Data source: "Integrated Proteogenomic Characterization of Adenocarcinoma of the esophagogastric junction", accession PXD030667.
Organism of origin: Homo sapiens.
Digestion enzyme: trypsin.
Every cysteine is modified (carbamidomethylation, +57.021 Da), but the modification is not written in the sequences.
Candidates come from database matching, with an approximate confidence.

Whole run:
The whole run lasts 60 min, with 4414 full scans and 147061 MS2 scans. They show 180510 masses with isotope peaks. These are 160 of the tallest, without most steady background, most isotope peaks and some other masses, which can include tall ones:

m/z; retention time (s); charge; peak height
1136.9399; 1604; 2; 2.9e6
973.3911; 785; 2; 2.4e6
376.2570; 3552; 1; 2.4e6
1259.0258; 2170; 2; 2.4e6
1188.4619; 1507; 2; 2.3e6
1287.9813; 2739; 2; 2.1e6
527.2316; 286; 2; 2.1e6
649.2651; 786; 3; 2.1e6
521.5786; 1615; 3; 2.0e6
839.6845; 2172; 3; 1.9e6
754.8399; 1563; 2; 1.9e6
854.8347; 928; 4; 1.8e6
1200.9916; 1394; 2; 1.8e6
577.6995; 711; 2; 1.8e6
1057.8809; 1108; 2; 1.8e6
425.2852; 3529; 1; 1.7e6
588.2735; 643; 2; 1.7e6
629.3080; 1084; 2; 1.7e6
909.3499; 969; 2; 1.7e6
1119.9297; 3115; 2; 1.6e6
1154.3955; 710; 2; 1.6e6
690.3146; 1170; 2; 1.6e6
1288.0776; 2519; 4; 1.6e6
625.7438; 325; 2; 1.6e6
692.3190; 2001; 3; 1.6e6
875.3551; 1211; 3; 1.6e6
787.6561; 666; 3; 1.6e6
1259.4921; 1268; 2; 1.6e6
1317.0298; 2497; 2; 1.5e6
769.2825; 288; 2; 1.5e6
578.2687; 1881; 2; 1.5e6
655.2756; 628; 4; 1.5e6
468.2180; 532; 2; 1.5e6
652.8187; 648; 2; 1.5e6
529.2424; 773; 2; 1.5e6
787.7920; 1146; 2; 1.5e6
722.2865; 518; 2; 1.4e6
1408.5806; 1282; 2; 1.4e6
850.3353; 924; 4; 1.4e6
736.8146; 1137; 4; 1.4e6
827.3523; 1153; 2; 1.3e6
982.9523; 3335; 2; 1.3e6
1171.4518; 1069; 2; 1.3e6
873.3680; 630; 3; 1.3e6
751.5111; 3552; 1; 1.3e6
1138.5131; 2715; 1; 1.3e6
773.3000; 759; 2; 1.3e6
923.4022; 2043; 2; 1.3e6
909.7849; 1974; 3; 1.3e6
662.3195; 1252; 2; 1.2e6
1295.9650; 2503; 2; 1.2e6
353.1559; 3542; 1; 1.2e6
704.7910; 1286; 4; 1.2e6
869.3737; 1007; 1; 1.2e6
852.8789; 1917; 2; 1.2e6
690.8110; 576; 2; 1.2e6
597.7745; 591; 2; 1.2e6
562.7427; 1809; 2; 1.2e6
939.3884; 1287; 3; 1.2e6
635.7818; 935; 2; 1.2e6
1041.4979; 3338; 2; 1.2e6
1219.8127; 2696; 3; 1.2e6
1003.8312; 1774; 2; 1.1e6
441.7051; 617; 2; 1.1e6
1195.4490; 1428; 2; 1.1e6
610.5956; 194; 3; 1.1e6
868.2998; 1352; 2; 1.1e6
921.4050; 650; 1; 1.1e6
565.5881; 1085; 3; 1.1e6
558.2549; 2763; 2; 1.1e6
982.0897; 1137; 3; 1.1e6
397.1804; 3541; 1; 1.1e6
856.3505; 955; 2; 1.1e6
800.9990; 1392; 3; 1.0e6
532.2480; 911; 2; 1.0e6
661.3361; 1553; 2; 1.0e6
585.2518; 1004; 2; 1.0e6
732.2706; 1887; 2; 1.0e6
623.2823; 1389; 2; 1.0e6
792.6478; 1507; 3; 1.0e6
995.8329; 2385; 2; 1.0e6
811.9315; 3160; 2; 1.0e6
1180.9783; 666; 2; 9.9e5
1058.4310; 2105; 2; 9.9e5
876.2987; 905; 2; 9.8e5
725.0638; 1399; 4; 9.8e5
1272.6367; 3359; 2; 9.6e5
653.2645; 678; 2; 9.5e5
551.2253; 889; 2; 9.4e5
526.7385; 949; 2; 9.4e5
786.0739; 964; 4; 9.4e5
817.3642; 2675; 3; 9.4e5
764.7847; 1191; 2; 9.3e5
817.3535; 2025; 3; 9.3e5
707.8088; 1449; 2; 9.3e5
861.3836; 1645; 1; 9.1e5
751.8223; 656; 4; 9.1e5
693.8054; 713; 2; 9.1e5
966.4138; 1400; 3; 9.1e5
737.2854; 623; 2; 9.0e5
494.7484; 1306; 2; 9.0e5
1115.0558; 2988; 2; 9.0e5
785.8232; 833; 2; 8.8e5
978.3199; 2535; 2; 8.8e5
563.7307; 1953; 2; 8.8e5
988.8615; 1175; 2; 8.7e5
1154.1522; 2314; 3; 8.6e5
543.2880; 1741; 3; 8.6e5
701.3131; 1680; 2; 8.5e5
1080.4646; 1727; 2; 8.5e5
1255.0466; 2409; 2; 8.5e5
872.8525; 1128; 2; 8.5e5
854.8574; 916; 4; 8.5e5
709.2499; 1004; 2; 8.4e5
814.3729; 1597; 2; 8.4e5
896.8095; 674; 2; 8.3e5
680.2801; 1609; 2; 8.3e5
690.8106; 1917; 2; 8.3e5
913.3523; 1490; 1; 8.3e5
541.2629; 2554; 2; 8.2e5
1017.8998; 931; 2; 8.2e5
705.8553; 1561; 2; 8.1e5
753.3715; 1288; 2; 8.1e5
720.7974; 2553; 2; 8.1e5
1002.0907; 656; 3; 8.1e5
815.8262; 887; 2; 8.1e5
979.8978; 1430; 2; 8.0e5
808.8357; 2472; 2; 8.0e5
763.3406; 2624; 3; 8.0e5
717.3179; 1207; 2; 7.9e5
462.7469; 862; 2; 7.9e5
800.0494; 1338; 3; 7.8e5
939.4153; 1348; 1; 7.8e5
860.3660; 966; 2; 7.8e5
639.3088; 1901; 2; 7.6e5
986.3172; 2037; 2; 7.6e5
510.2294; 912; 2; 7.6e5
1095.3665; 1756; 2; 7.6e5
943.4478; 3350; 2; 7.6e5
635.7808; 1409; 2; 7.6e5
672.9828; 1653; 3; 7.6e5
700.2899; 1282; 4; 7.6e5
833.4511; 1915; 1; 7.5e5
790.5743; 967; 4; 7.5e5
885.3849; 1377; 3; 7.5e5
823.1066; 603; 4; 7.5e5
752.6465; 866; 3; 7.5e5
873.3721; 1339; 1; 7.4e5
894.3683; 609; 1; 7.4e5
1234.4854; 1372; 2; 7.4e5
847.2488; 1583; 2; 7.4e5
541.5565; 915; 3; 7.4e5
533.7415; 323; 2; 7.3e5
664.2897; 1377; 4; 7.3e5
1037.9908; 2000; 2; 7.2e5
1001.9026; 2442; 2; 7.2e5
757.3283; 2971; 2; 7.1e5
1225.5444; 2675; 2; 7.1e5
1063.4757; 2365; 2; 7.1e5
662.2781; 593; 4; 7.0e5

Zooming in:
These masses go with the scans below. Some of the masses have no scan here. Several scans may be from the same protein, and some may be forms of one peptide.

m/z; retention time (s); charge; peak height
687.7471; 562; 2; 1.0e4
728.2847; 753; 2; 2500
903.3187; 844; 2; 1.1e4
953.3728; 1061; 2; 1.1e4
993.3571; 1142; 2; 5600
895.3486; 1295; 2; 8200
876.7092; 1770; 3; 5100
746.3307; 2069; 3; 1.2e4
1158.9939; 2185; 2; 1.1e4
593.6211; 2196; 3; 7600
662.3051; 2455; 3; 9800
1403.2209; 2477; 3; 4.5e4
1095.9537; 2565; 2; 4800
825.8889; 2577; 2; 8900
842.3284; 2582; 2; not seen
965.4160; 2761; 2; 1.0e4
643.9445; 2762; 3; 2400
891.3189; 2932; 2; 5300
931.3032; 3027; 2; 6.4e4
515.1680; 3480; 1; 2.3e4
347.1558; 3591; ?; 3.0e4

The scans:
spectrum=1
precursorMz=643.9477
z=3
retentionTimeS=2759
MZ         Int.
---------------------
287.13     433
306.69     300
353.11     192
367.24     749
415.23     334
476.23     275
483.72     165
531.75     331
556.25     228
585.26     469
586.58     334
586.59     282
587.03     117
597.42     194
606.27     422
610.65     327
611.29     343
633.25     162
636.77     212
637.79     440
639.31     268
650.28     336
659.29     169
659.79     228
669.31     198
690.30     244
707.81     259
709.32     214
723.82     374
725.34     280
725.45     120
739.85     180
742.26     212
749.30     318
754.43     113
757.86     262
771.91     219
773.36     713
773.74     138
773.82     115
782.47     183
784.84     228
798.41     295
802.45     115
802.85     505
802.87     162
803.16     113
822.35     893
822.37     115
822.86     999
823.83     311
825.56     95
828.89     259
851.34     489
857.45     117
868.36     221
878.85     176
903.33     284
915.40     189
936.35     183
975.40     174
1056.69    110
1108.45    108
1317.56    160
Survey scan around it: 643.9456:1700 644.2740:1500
Annotated peaks:
* 415.23 = y3+
* 742.26 = y5+
* 936.35 = y7+
* 773.82 = y12++
* 822.35 = y13++
* 287.13 = b3+
* 851.34 = b14++
* 773.36 = y13-H3PO4++
* 709.32 = b13-H3PO4++
* 749.30 = b13-H2O++
* 611.29 = parent-H3PO4+++
* 367.24 = internal-PLR
* 822.86 = y13++ isotope
What it could be:
- SAQPLRPEDGHCS(+79.97)WPL (90%)

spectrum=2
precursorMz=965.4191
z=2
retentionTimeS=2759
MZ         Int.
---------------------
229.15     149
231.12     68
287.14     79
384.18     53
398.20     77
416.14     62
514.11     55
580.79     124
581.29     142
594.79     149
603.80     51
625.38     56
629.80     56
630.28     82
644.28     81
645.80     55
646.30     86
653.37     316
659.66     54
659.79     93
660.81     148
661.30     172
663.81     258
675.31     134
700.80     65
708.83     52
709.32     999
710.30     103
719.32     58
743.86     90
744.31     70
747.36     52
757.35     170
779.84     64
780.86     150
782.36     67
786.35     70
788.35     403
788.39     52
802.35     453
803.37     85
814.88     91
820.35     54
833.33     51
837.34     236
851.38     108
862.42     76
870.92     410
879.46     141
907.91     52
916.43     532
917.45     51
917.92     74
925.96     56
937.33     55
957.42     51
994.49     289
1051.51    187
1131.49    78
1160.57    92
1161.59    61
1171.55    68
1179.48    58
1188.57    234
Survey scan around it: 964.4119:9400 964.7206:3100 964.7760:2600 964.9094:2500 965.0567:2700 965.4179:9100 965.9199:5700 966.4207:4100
Annotated peaks:
* 229.15 = y2+
* 287.14 = b3+
* 384.18 = b4+
* 653.37 = b6+
* 879.46 = b8+
* 994.49 = b9+
* 1051.51 = b10+
* 1188.57 = b11+
* 594.79 = b11++
* 644.28 = y5-H3PO4+
* 1179.48 = y10-H3PO4+
* 1171.55 = b11-NH3+
* 709.32 = b13-H3PO4++
* 802.35 = b14-H3PO4++
* 625.38 = a6+
* 1160.57 = a11+
* 916.43 = parent-H3PO4++
What it could be:
- SAQPLRPEDGHCS(+79.97)WPL (99%)

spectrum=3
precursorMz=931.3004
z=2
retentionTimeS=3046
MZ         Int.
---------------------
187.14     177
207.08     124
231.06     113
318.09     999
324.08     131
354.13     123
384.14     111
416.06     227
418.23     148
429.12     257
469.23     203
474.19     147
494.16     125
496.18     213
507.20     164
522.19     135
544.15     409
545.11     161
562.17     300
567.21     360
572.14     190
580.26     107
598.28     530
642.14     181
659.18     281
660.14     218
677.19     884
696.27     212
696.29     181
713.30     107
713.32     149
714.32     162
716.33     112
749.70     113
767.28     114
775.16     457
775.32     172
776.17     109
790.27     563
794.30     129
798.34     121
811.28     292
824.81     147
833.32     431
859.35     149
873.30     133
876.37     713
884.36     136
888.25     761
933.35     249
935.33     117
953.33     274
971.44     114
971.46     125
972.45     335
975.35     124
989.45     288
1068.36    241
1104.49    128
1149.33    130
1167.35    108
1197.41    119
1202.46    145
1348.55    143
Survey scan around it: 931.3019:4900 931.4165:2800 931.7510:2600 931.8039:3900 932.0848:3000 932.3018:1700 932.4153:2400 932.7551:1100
Annotated peaks:
* 416.06 = y3+
* 545.11 = y4+
* 660.14 = y5+
* 775.16 = y6+
* 888.25 = y7+
* 496.18 = b4+
* 567.21 = b5+
* 696.27 = b6+
* 811.28 = b7+
* 1202.46 = b10+
* 318.09 = y3-H3PO4+
* 562.17 = y5-H3PO4+
* 677.19 = y6-H3PO4+
* 790.27 = y7-H3PO4+
* 953.33 = y8-H3PO4+
* 1068.36 = y9-H3PO4+
* 1197.41 = y10-H3PO4+
* 598.28 = b6-H3PO4+
* 713.32 = b7-H3PO4+
* 876.37 = b8-H3PO4+
* 989.45 = b9-H3PO4+
* 1104.49 = b10-H3PO4+
* 1348.55 = b12-H3PO4+
* 187.14 = a2+
* 507.20 = internal-DYLD
What it could be:
- TLS(+79.97)NAEDYLDDEDS(+79.97)D (55%)
- T(+79.97)LSNAEDYLDDEDS(+79.97)D (45%)

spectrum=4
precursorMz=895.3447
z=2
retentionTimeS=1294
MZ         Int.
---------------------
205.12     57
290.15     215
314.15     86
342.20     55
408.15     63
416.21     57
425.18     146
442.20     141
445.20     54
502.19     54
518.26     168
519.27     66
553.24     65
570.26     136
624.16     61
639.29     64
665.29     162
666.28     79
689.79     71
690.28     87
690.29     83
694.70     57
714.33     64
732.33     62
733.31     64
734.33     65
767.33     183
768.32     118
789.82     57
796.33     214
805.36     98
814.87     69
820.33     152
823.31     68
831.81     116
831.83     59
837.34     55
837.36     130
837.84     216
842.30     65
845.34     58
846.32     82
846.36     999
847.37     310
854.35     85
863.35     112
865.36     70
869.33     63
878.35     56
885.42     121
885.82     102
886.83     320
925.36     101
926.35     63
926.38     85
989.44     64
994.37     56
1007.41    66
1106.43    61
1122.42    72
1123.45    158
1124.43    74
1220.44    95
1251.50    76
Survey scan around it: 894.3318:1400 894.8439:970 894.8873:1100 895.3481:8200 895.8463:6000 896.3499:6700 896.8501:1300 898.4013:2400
Annotated peaks:
* 290.15 = y2+
* 518.26 = y4+
* 665.29 = y5+
* 796.33 = y6+
* 925.36 = y7+
* 1220.44 = y9+
* 314.15 = b4+
* 442.20 = b5+
* 570.26 = b6+
* 994.37 = b9+
* 732.33 = y6-CH4SO+
* 989.44 = y8-CH4SO+
* 689.79 = y11-H3PO4++
* 425.18 = b5-NH3+
* 553.24 = b6-NH3+
* 639.29 = b7-H3PO4+
* 767.33 = b8-H3PO4+
* 846.36 = parent-H3PO4++
* 863.35 = parent-CH4SO++
* 886.83 = parent-NH3++
* 690.29 = y11-H3PO4++ isotope
What it could be:
- GAGQQQS(+79.97)QEMM(+15.99)EVDR (95%)

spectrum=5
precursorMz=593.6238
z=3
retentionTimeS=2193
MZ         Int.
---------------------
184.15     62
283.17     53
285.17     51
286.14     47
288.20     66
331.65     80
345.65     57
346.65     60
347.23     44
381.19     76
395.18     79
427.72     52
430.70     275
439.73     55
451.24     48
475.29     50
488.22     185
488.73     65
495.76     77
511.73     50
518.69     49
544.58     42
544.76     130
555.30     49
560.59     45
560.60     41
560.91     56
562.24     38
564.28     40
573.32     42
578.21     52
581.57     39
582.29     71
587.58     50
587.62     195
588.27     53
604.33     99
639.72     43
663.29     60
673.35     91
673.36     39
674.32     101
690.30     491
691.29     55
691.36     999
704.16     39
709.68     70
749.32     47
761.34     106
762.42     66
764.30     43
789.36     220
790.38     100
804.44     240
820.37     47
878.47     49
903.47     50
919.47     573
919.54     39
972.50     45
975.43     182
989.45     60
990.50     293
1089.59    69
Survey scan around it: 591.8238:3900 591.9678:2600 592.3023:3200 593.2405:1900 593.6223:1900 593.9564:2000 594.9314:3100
Annotated peaks:
* 347.23 = y3+
* 475.29 = y4+
* 604.33 = y5+
* 691.36 = y6+
* 804.44 = y7+
* 919.47 = y8+
* 990.50 = y9+
* 495.76 = y9++
* 1089.59 = y10+
* 690.30 = b6+
* 345.65 = b6++
* 789.36 = b7+
* 395.18 = b7++
* 430.70 = b8++
* 975.43 = b9+
* 488.22 = b9++
* 544.76 = b10++
* 588.27 = b11++
* 673.35 = y6-H2O+
* 674.32 = y6-NH3+
* 972.50 = y9-H2O+
* 762.42 = b8-H3PO4+
* 587.62 = parent-H2O+++
* 286.14 = internal-VAD
What it could be:
- KHSS(+79.97)GIVADLSEQSLK (50%)
- KHS(+79.97)SGIVADLSEQSLK (50%)

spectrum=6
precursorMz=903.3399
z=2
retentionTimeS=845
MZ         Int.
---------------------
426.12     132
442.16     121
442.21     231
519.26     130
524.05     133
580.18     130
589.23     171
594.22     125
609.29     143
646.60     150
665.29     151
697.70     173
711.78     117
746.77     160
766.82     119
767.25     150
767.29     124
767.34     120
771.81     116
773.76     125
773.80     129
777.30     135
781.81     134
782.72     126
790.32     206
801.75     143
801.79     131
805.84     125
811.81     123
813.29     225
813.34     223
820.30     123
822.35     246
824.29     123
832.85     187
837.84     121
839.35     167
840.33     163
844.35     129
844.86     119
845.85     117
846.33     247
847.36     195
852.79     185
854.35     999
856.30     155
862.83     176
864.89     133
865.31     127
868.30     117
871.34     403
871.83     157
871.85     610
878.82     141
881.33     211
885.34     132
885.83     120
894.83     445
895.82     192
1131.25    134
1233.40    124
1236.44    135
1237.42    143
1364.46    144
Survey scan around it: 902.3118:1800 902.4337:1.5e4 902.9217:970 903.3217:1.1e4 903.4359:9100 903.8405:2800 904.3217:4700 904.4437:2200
Annotated peaks:
* 665.29 = y5+
* 1236.44 = y9+
* 746.77 = y11++
* 442.21 = b5+
* 865.31 = b8+
* 801.79 = y12-H2O++
* 790.32 = y13-H3PO4++
* 767.34 = b8-H3PO4+
* 854.35 = parent-H3PO4++
* 871.34 = parent-CH4SO++
* 894.83 = parent-NH3++
What it could be:
- GAGQQQS(+79.97)QEM(+15.99)M(+15.99)EVDR (90%)

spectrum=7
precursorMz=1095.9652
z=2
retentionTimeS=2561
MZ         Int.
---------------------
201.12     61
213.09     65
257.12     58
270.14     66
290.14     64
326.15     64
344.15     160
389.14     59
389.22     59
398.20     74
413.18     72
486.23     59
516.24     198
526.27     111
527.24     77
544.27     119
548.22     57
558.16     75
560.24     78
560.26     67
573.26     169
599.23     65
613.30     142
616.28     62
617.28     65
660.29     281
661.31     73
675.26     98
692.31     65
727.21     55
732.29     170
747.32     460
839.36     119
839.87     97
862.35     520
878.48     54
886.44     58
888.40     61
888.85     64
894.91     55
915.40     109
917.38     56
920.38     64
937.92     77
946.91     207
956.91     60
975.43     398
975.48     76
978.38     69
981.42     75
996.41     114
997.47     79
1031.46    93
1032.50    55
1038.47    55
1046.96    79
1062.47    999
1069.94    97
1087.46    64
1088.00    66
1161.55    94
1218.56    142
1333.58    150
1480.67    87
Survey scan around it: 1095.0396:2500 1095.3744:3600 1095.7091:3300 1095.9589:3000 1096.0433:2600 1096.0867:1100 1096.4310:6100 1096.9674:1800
Annotated peaks:
* 290.14 = y2+
* 516.24 = y4+
* 573.26 = y5+
* 660.29 = y6+
* 747.32 = y7+
* 862.35 = y8+
* 975.43 = y9+
* 1062.47 = y10+
* 1161.55 = y11+
* 1218.56 = y12+
* 1333.58 = y13+
* 1480.67 = y14+
* 201.12 = b2+
* 544.27 = b5+
* 839.36 = y16-H3PO4++
* 946.91 = y18-H3PO4++
* 270.14 = b3-H2O+
* 398.20 = b4-H2O+
* 526.27 = b5-H2O+
* 527.24 = b5-NH3+
* 613.30 = b6-H3PO4+
* 1031.46 = b10-H3PO4+
* 1046.96 = parent-H3PO4++
* 1087.46 = parent-NH3++
* 326.15 = internal-SQQ-H2O
* 344.15 = internal-SQQ
* 558.16 = internal-QS(+79.97)FD
What it could be:
- TVSQQS(+79.97)FDGVSLDSSGPEDR (98%)

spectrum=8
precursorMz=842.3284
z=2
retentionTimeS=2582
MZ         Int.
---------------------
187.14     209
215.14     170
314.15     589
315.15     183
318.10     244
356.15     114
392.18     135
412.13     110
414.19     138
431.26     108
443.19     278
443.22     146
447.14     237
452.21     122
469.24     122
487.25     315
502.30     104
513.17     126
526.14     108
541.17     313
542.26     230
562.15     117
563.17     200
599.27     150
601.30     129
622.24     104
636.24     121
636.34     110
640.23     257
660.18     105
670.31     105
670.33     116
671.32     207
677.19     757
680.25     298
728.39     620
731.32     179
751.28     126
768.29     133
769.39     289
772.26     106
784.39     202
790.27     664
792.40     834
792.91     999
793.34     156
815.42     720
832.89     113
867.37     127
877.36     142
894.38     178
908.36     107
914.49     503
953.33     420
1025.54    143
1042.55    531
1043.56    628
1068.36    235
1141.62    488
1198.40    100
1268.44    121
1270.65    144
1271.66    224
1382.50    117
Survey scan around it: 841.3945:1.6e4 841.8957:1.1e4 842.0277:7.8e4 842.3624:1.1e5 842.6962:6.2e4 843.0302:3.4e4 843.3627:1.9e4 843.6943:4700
Annotated peaks:
* 318.10 = y3+
* 447.14 = y4+
* 562.15 = y5+
* 677.19 = y6+
* 790.27 = y7+
* 953.33 = y8+
* 1068.36 = y9+
* 1268.44 = y11+
* 1382.50 = y12+
* 215.14 = b2+
* 487.25 = b5+
* 731.32 = b7+
* 894.38 = b8+
* 772.26 = y7-H2O+
* 469.24 = b5-H2O+
* 599.27 = b6-NH3+
* 877.36 = b8-NH3+
* 187.14 = a2+
* 392.18 = internal-DYL
What it could be:
- TLSNAEDYLDDEDS(-18.01)D (50%)
- TLSNAEDYLDDED(-18.01)SD (10%)
- TLSNAEDYLDDEDSD(-18.01) (10%)
- TLSNAEDYLDD(-18.01)EDSD (5%)
- another sequence or form (25%)

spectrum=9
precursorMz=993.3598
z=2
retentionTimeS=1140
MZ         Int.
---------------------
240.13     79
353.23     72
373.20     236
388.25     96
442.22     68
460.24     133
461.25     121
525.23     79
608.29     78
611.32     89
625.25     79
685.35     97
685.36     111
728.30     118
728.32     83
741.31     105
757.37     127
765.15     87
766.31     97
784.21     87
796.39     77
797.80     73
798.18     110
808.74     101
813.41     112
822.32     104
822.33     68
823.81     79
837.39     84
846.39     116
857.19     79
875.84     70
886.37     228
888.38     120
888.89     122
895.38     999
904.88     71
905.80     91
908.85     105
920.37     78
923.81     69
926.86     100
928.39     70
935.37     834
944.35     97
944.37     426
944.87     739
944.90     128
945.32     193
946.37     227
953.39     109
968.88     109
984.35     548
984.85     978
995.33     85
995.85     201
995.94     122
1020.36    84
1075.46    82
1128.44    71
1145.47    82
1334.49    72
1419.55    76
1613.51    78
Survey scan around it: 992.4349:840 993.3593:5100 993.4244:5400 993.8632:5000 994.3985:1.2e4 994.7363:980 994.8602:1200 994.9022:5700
Annotated peaks:
* 373.20 = y3+
* 460.24 = y4+
* 685.35 = y7+
* 813.41 = y8+
* 1613.51 = b14+
* 442.22 = y4-H2O+
* 944.37 = parent-H3PO4++
* 984.35 = parent-H2O++
* 984.85 = parent-NH3++
* 944.87 = parent-H3PO4++ isotope
What it could be:
- ELKS(+79.97)DAS(+79.97)S(+79.97)DQGPASPEK (30%)
- another sequence or form (70%)

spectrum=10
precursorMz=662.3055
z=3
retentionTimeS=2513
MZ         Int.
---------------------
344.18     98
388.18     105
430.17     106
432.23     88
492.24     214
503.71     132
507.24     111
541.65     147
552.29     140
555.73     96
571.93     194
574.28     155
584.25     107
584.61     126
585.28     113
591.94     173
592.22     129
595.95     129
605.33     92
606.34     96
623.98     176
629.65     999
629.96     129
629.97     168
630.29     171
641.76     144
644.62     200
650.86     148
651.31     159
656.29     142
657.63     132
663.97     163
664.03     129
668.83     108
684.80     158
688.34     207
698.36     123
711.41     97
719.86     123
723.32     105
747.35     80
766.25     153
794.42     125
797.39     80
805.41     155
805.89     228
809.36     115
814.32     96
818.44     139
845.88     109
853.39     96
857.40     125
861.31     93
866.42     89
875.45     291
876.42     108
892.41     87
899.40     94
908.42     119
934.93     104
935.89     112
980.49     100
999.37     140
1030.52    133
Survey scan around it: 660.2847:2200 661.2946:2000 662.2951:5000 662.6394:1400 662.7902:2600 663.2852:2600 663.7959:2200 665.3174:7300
Annotated peaks:
* 492.24 = y4+
* 605.33 = y5+
* 818.44 = y7+
* 875.45 = y8+
* 555.73 = b9++
* 584.25 = b10++
* 747.35 = b13++
* 719.86 = y13-NH3++
* 432.23 = b4-H3PO4+
* 899.40 = b8-H3PO4+
* 698.36 = b13-H3PO4++
* 805.41 = b15-H3PO4++
* 845.88 = b15-NH3++
* 629.65 = parent-H3PO4+++
* 656.29 = parent-H2O+++
What it could be:
- S(+79.97)FSKENSHLGNVLVDMK (40%)
- SFSKENS(+79.97)HLGNVLVDMK (30%)
- SFS(+79.97)KENSHLGNVLVDMK (20%)

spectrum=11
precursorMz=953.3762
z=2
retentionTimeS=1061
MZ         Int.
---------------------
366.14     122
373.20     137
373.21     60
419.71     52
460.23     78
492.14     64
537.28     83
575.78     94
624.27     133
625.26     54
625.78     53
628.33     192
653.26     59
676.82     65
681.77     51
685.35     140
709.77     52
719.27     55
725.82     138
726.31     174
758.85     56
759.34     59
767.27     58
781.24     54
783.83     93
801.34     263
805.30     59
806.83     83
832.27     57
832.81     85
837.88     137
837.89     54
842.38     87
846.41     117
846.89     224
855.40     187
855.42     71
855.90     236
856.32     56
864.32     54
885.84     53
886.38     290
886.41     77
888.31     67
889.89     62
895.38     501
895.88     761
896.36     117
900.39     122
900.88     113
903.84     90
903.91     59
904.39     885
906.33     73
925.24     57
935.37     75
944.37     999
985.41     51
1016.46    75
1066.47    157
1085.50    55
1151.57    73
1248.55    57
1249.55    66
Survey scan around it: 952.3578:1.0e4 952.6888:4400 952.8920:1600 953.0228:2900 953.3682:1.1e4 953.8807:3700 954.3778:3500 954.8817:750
Annotated peaks:
* 373.20 = y3+
* 460.23 = y4+
* 628.33 = y6+
* 685.35 = y7+
* 653.26 = b5+
* 767.27 = b14++
* 719.27 = y14-H3PO4++
* 904.39 = parent-H3PO4++
* 944.37 = parent-H2O++
What it could be:
- ELKS(+79.97)DASS(+79.97)DQGPASPEK (45%)
- ELKS(+79.97)DAS(+79.97)SDQGPASPEK (30%)
- ELKSDAS(+79.97)S(+79.97)DQGPASPEK (10%)

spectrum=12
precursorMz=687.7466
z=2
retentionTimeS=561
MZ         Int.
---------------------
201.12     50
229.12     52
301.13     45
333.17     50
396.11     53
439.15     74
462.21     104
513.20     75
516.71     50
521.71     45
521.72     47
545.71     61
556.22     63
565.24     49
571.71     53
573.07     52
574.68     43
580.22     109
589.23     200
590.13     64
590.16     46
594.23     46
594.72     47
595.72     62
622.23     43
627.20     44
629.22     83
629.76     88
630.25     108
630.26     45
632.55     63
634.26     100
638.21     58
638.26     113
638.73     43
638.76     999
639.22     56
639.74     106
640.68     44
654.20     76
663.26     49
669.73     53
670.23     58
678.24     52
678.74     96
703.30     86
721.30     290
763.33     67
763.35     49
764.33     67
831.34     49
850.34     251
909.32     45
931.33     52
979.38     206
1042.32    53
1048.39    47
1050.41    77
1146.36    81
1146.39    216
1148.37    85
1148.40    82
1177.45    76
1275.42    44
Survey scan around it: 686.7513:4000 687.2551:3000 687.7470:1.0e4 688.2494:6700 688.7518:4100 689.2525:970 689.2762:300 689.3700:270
Annotated peaks:
* 333.17 = y3+
* 462.21 = y4+
* 634.26 = y6+
* 721.30 = y7+
* 850.34 = y8+
* 979.38 = y9+
* 1146.39 = y10+
* 1275.42 = y11+
* 638.21 = y11++
* 396.11 = b3+
* 654.20 = b5+
* 1042.32 = b9+
* 703.30 = y7-H2O+
* 1048.39 = y10-H3PO4+
* 1177.45 = y11-H3PO4+
* 589.23 = y11-H3PO4++
* 629.22 = y11-H2O++
* 556.22 = b5-H3PO4+
* 201.12 = a2+
* 638.76 = parent-H3PO4++
* 678.74 = parent-H2O++
What it could be:
- VES(+79.97)EESGDEEGK (99%)

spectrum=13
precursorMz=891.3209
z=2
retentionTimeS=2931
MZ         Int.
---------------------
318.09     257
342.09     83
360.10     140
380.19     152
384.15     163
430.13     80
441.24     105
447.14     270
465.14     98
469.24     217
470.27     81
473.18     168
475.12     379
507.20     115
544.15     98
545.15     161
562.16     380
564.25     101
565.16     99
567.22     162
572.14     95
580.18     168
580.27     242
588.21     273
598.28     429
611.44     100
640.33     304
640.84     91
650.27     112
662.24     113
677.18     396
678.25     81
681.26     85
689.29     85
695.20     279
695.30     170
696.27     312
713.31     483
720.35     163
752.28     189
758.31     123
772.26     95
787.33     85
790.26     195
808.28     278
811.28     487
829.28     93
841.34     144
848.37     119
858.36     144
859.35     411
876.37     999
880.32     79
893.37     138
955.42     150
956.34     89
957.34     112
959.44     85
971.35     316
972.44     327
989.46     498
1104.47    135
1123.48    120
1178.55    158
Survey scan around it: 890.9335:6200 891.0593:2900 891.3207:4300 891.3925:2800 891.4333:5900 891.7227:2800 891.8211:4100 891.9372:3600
Annotated peaks:
* 465.14 = y4+
* 580.18 = y5+
* 695.20 = y6+
* 808.28 = y7+
* 971.35 = y8+
* 567.22 = b5+
* 696.27 = b6+
* 811.28 = b7+
* 318.09 = y3-H2O+
* 447.14 = y4-H2O+
* 562.16 = y5-H2O+
* 677.18 = y6-H2O+
* 790.26 = y7-H2O+
* 469.24 = b5-H3PO4+
* 598.28 = b6-H3PO4+
* 678.25 = b6-H2O+
* 713.31 = b7-H3PO4+
* 876.37 = b8-H3PO4+
* 956.34 = b8-H2O+
* 957.34 = b8-NH3+
* 989.46 = b9-H3PO4+
* 1104.47 = b10-H3PO4+
* 360.10 = internal-DDE
* 473.18 = internal-LDDE
* 507.20 = internal-DYLD
What it could be:
- TLS(+79.97)NAEDYLDDEDSD (65%)
- T(+79.97)LSNAEDYLDDEDSD (30%)

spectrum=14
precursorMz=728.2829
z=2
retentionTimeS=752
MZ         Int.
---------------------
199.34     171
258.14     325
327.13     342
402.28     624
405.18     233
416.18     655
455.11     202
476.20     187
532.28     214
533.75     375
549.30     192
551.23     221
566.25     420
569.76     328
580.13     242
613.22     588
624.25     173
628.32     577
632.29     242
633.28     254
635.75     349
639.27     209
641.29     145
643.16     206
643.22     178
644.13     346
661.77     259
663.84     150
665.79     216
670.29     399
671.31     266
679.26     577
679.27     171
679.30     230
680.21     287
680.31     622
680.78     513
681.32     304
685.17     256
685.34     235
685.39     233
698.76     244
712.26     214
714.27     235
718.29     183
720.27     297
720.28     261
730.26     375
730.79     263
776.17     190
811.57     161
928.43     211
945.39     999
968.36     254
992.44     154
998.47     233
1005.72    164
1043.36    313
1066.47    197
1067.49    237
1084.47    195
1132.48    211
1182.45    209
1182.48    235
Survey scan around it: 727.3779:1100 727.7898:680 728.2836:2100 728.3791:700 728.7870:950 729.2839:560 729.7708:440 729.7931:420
Annotated peaks:
* 628.32 = y6+
* 685.34 = y7+
* 928.43 = y9+
* 1182.48 = y11+
* 643.16 = b6+
* 258.14 = y2-H2O+
* 1084.47 = y11-H3PO4+
* 730.26 = b8-H3PO4+
* 679.30 = parent-H3PO4++
What it could be:
- SDASS(+79.97)DQGPASPEK (50%)
- SDAS(+79.97)SDQGPASPEK (35%)
- another sequence or form (15%)

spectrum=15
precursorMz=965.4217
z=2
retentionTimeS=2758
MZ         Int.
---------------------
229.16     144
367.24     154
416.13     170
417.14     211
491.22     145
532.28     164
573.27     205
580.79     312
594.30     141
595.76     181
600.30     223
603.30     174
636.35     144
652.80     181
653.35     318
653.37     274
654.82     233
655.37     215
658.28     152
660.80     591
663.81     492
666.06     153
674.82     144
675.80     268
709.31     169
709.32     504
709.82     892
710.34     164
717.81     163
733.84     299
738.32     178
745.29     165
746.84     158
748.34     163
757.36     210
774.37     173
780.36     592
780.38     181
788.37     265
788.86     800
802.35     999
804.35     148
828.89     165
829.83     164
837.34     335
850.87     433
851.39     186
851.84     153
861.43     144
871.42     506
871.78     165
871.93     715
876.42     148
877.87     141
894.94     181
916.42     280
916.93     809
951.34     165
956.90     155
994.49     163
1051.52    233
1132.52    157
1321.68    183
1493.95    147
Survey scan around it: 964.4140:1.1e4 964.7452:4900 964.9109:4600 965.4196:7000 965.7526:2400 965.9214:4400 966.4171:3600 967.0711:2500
Same precursor as scan 2 and at about the same time. Shared peaks include scan 2's b6+, b9+, b10+ and y2+.
Annotated peaks:
* 229.16 = y2+
* 653.37 = b6+
* 994.49 = b9+
* 1051.52 = b10+
* 877.87 = y14-NH3++
* 636.35 = b6-NH3+
* 709.32 = b13-H3PO4++
* 802.35 = b14-H3PO4++
* 850.87 = b15-H3PO4++
* 916.42 = parent-H3PO4++
* 956.90 = parent-NH3++
What it could be:
- SAQPLRPEDGHCS(+79.97)WPL (90%)

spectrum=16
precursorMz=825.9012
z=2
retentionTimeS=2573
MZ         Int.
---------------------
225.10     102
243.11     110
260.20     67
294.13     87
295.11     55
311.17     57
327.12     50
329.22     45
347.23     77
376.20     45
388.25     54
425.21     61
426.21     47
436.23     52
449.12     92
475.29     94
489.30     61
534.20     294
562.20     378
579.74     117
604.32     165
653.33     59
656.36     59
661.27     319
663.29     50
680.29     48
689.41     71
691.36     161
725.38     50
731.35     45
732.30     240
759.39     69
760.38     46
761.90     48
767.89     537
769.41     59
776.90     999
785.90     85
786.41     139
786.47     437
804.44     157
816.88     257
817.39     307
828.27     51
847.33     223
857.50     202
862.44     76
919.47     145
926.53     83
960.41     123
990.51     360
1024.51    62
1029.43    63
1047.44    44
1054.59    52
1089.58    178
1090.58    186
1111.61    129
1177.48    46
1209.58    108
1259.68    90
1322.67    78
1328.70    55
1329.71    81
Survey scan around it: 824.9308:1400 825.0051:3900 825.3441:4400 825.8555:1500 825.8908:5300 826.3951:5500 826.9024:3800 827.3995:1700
Annotated peaks:
* 260.20 = y2+
* 347.23 = y3+
* 475.29 = y4+
* 604.32 = y5+
* 691.36 = y6+
* 804.44 = y7+
* 919.47 = y8+
* 990.51 = y9+
* 1089.58 = y10+
* 1259.68 = y12+
* 225.10 = b2+
* 449.12 = b4+
* 562.20 = b5+
* 661.27 = b6+
* 732.30 = b7+
* 847.33 = b8+
* 960.41 = b9+
* 1047.44 = b10+
* 329.22 = y3-H2O+
* 1328.70 = y13-H3PO4+
* 862.44 = b9-H3PO4+
* 1029.43 = b10-H2O+
* 579.74 = b11-H2O++
* 534.20 = a5+
* 776.90 = parent-H3PO4++
* 816.88 = parent-H2O++
* 817.39 = parent-H2O++ isotope
* 1090.58 = y10+ isotope
* 1329.71 = y13-H3PO4+ isotope
What it could be:
- HSS(+79.97)GIVADLSEQSLK (75%)
- HS(+79.97)SGIVADLSEQSLK (10%)

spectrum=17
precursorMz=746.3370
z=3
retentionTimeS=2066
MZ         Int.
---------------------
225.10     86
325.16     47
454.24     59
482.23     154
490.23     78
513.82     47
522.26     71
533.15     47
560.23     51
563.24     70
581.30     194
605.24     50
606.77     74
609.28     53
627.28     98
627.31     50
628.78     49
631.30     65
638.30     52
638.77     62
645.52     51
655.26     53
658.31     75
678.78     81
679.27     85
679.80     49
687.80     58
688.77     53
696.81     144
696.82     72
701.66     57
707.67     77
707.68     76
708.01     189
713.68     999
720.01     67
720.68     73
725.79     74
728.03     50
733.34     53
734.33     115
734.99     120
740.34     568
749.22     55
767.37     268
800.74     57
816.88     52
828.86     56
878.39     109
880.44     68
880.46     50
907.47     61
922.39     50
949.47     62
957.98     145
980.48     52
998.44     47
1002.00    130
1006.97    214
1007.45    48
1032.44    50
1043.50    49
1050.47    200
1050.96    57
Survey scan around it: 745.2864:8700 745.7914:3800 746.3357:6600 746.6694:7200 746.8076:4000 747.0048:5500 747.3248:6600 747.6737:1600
Annotated peaks:
* 490.23 = y4+
* 605.24 = y5+
* 733.34 = y6+
* 679.27 = y11++
* 828.86 = y14++
* 878.39 = y15++
* 1006.97 = y18++
* 1050.47 = y19++
* 225.10 = b2+
* 482.23 = b5+
* 581.30 = b6+
* 767.37 = b8+
* 880.46 = b9+
* 816.88 = b15++
* 1043.50 = y9-H3PO4+
* 522.26 = y9-H3PO4++
* 957.98 = y18-H3PO4++
* 998.44 = y18-NH3++
* 949.47 = b10-H2O+
* 454.24 = a5+
* 713.68 = parent-H3PO4+++
* 740.34 = parent-H2O+++
What it could be:
- HSSGIVADLSEQS(+79.97)LKDGEER (90%)
- HSSGIVADLS(+79.97)EQSLKDGEER (10%)

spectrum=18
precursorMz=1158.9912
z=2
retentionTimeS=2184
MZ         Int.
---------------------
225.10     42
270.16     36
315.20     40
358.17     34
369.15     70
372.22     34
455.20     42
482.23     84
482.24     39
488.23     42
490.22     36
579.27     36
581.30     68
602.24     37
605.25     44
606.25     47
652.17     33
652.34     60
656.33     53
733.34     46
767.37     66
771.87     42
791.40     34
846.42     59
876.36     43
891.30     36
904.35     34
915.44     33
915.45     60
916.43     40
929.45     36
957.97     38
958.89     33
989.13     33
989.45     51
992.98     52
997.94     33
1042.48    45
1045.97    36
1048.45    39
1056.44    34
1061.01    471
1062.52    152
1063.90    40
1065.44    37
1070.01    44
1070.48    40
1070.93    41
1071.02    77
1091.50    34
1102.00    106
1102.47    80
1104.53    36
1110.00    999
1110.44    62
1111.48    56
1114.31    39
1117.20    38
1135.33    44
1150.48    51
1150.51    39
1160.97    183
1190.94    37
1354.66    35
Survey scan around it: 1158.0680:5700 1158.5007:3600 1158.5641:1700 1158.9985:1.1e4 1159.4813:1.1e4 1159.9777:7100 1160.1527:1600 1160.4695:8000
Against scan 17, this peptide measures about 79.98 Da heavier. The peaks in common include scan 17's b2+, b5+, b6+, b8+, y4+, y5+ and y6+.
Annotated peaks:
* 490.22 = y4+
* 605.25 = y5+
* 733.34 = y6+
* 846.42 = y7+
* 225.10 = b2+
* 369.15 = b4+
* 482.24 = b5+
* 581.30 = b6+
* 652.34 = b7+
* 767.37 = b8+
* 915.45 = y8-H3PO4+
* 997.94 = y18-H3PO4++
* 1110.00 = parent-H3PO4++
* 1150.48 = parent-NH3++
What it could be:
- HSSGIVADLS(+79.97)EQS(+79.97)LKDGEER (99%)

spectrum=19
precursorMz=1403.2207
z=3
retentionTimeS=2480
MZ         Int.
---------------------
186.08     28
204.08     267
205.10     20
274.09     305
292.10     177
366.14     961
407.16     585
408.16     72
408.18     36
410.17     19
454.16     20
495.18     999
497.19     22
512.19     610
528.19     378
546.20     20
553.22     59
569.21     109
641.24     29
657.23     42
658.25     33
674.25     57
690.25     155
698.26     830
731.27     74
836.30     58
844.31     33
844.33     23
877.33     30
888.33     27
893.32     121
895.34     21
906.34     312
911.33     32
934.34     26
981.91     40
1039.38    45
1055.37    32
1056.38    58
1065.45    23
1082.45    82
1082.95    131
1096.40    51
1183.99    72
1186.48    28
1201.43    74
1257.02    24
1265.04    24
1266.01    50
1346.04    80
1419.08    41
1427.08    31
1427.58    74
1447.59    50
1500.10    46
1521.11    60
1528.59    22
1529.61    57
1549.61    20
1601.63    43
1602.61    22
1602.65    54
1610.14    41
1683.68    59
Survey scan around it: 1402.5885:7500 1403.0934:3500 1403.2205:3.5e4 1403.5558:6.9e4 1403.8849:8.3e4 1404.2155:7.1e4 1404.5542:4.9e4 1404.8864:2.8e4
Annotated peaks: none made
What it could be: none found

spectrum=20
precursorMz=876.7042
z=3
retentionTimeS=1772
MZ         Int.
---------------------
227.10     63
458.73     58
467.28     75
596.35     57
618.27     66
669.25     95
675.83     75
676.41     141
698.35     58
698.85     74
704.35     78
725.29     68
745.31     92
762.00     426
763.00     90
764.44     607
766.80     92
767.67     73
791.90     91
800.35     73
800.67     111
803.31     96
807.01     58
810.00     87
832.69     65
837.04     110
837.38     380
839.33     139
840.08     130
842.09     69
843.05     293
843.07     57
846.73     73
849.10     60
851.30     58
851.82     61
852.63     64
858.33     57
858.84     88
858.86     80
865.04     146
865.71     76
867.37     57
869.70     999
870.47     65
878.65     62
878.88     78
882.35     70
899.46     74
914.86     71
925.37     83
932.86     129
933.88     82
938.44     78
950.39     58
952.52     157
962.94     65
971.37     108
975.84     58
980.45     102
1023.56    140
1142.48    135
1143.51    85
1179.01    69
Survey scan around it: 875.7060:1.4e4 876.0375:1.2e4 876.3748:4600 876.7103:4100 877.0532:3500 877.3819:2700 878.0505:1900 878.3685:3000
Annotated peaks:
* 596.35 = y5+
* 764.44 = y7+
* 952.52 = y9+
* 1023.56 = y10+
* 980.45 = y19++
* 669.25 = b6+
* 867.37 = b8+
* 803.31 = b15++
* 882.35 = b17++
* 932.86 = b18++
* 1179.01 = b23++
* 950.39 = b9-H3PO4+
What it could be:
- NHDSSQPTT(+79.97)PSQSSAASTPAPNLPR (40%)
- NHDSSQPTTPSQS(+79.97)SAASTPAPNLPR (20%)
- NHDSSQPTTPSQSS(+79.97)AASTPAPNLPR (15%)
- NHDSSQPTTPS(+79.97)QSSAASTPAPNLPR (10%)
- another sequence or form (15%)

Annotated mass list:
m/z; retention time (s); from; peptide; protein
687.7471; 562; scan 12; VES(+79.97)EESGDEEGK; PPP1R7
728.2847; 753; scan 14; SDASS(+79.97)DQGPASPEK (site uncertain); BLTP3A
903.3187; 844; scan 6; GAGQQQS(+79.97)QEM(+15.99)M(+15.99)EVDR; PPP1R7
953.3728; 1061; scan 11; ELKS(+79.97)DASS(+79.97)DQGPASPEK (site uncertain); BLTP3A
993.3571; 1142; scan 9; ELKS(+79.97)DAS(+79.97)S(+79.97)DQGPASPEK (only a guess); BLTP3A, if the peptide is right
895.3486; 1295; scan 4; GAGQQQS(+79.97)QEMM(+15.99)EVDR; PPP1R7
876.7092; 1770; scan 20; NHDSSQPTT(+79.97)PSQSSAASTPAPNLPR (site uncertain); MVB12B
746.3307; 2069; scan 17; HSSGIVADLSEQS(+79.97)LKDGEER (site uncertain); PPP1R7
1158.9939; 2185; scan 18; HSSGIVADLS(+79.97)EQS(+79.97)LKDGEER; PPP1R7
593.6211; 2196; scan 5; KHSS(+79.97)GIVADLSEQSLK (site uncertain); PPP1R7
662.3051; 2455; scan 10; S(+79.97)FSKENSHLGNVLVDMK (site uncertain); MVB12B
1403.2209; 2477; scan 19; unassigned; -
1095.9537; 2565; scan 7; TVSQQS(+79.97)FDGVSLDSSGPEDR; BLTP3A
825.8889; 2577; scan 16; HSS(+79.97)GIVADLSEQSLK (site uncertain); PPP1R7
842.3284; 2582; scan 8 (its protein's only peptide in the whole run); TLSNAEDYLDDEDS(-18.01)D (site uncertain); OSTF1 (rests on one peptide)
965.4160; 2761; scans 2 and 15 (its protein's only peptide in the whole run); SAQPLRPEDGHCS(+79.97)WPL; PDCD1 (rests on one peptide)
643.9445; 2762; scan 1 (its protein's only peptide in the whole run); SAQPLRPEDGHCS(+79.97)WPL; PDCD1 (rests on one peptide)
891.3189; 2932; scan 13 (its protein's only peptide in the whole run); TLS(+79.97)NAEDYLDDEDSD (site uncertain); OSTF1 (rests on one peptide)
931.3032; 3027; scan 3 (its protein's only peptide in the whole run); TLS(+79.97)NAEDYLDDEDS(+79.97)D (site uncertain); OSTF1 (rests on one peptide)
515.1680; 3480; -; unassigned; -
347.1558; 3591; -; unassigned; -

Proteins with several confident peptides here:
- Scans 4, 5, 6, 12, 16, 17 and 18: 5 peptides of Protein phosphatase 1 regulatory subunit 7 (PPP1R7, Q15435). These scans cover residues 6-20 and 22-54 of its 360 residues.
- Scans 7, 11 and 14: 3 peptides of Bridge-like lipid transfer protein family member 3A (BLTP3A, Q6BDS2). These scans cover residues 915-931 and 1101-1120 of its 1440 residues. Scan 9 may belong here too.
- Scans 10 and 20: 2 peptides of Multivesicular body subunit 12B (MVB12B, Q9H7P6). These scans cover residues 99-115 and 197-221 of its 319 residues.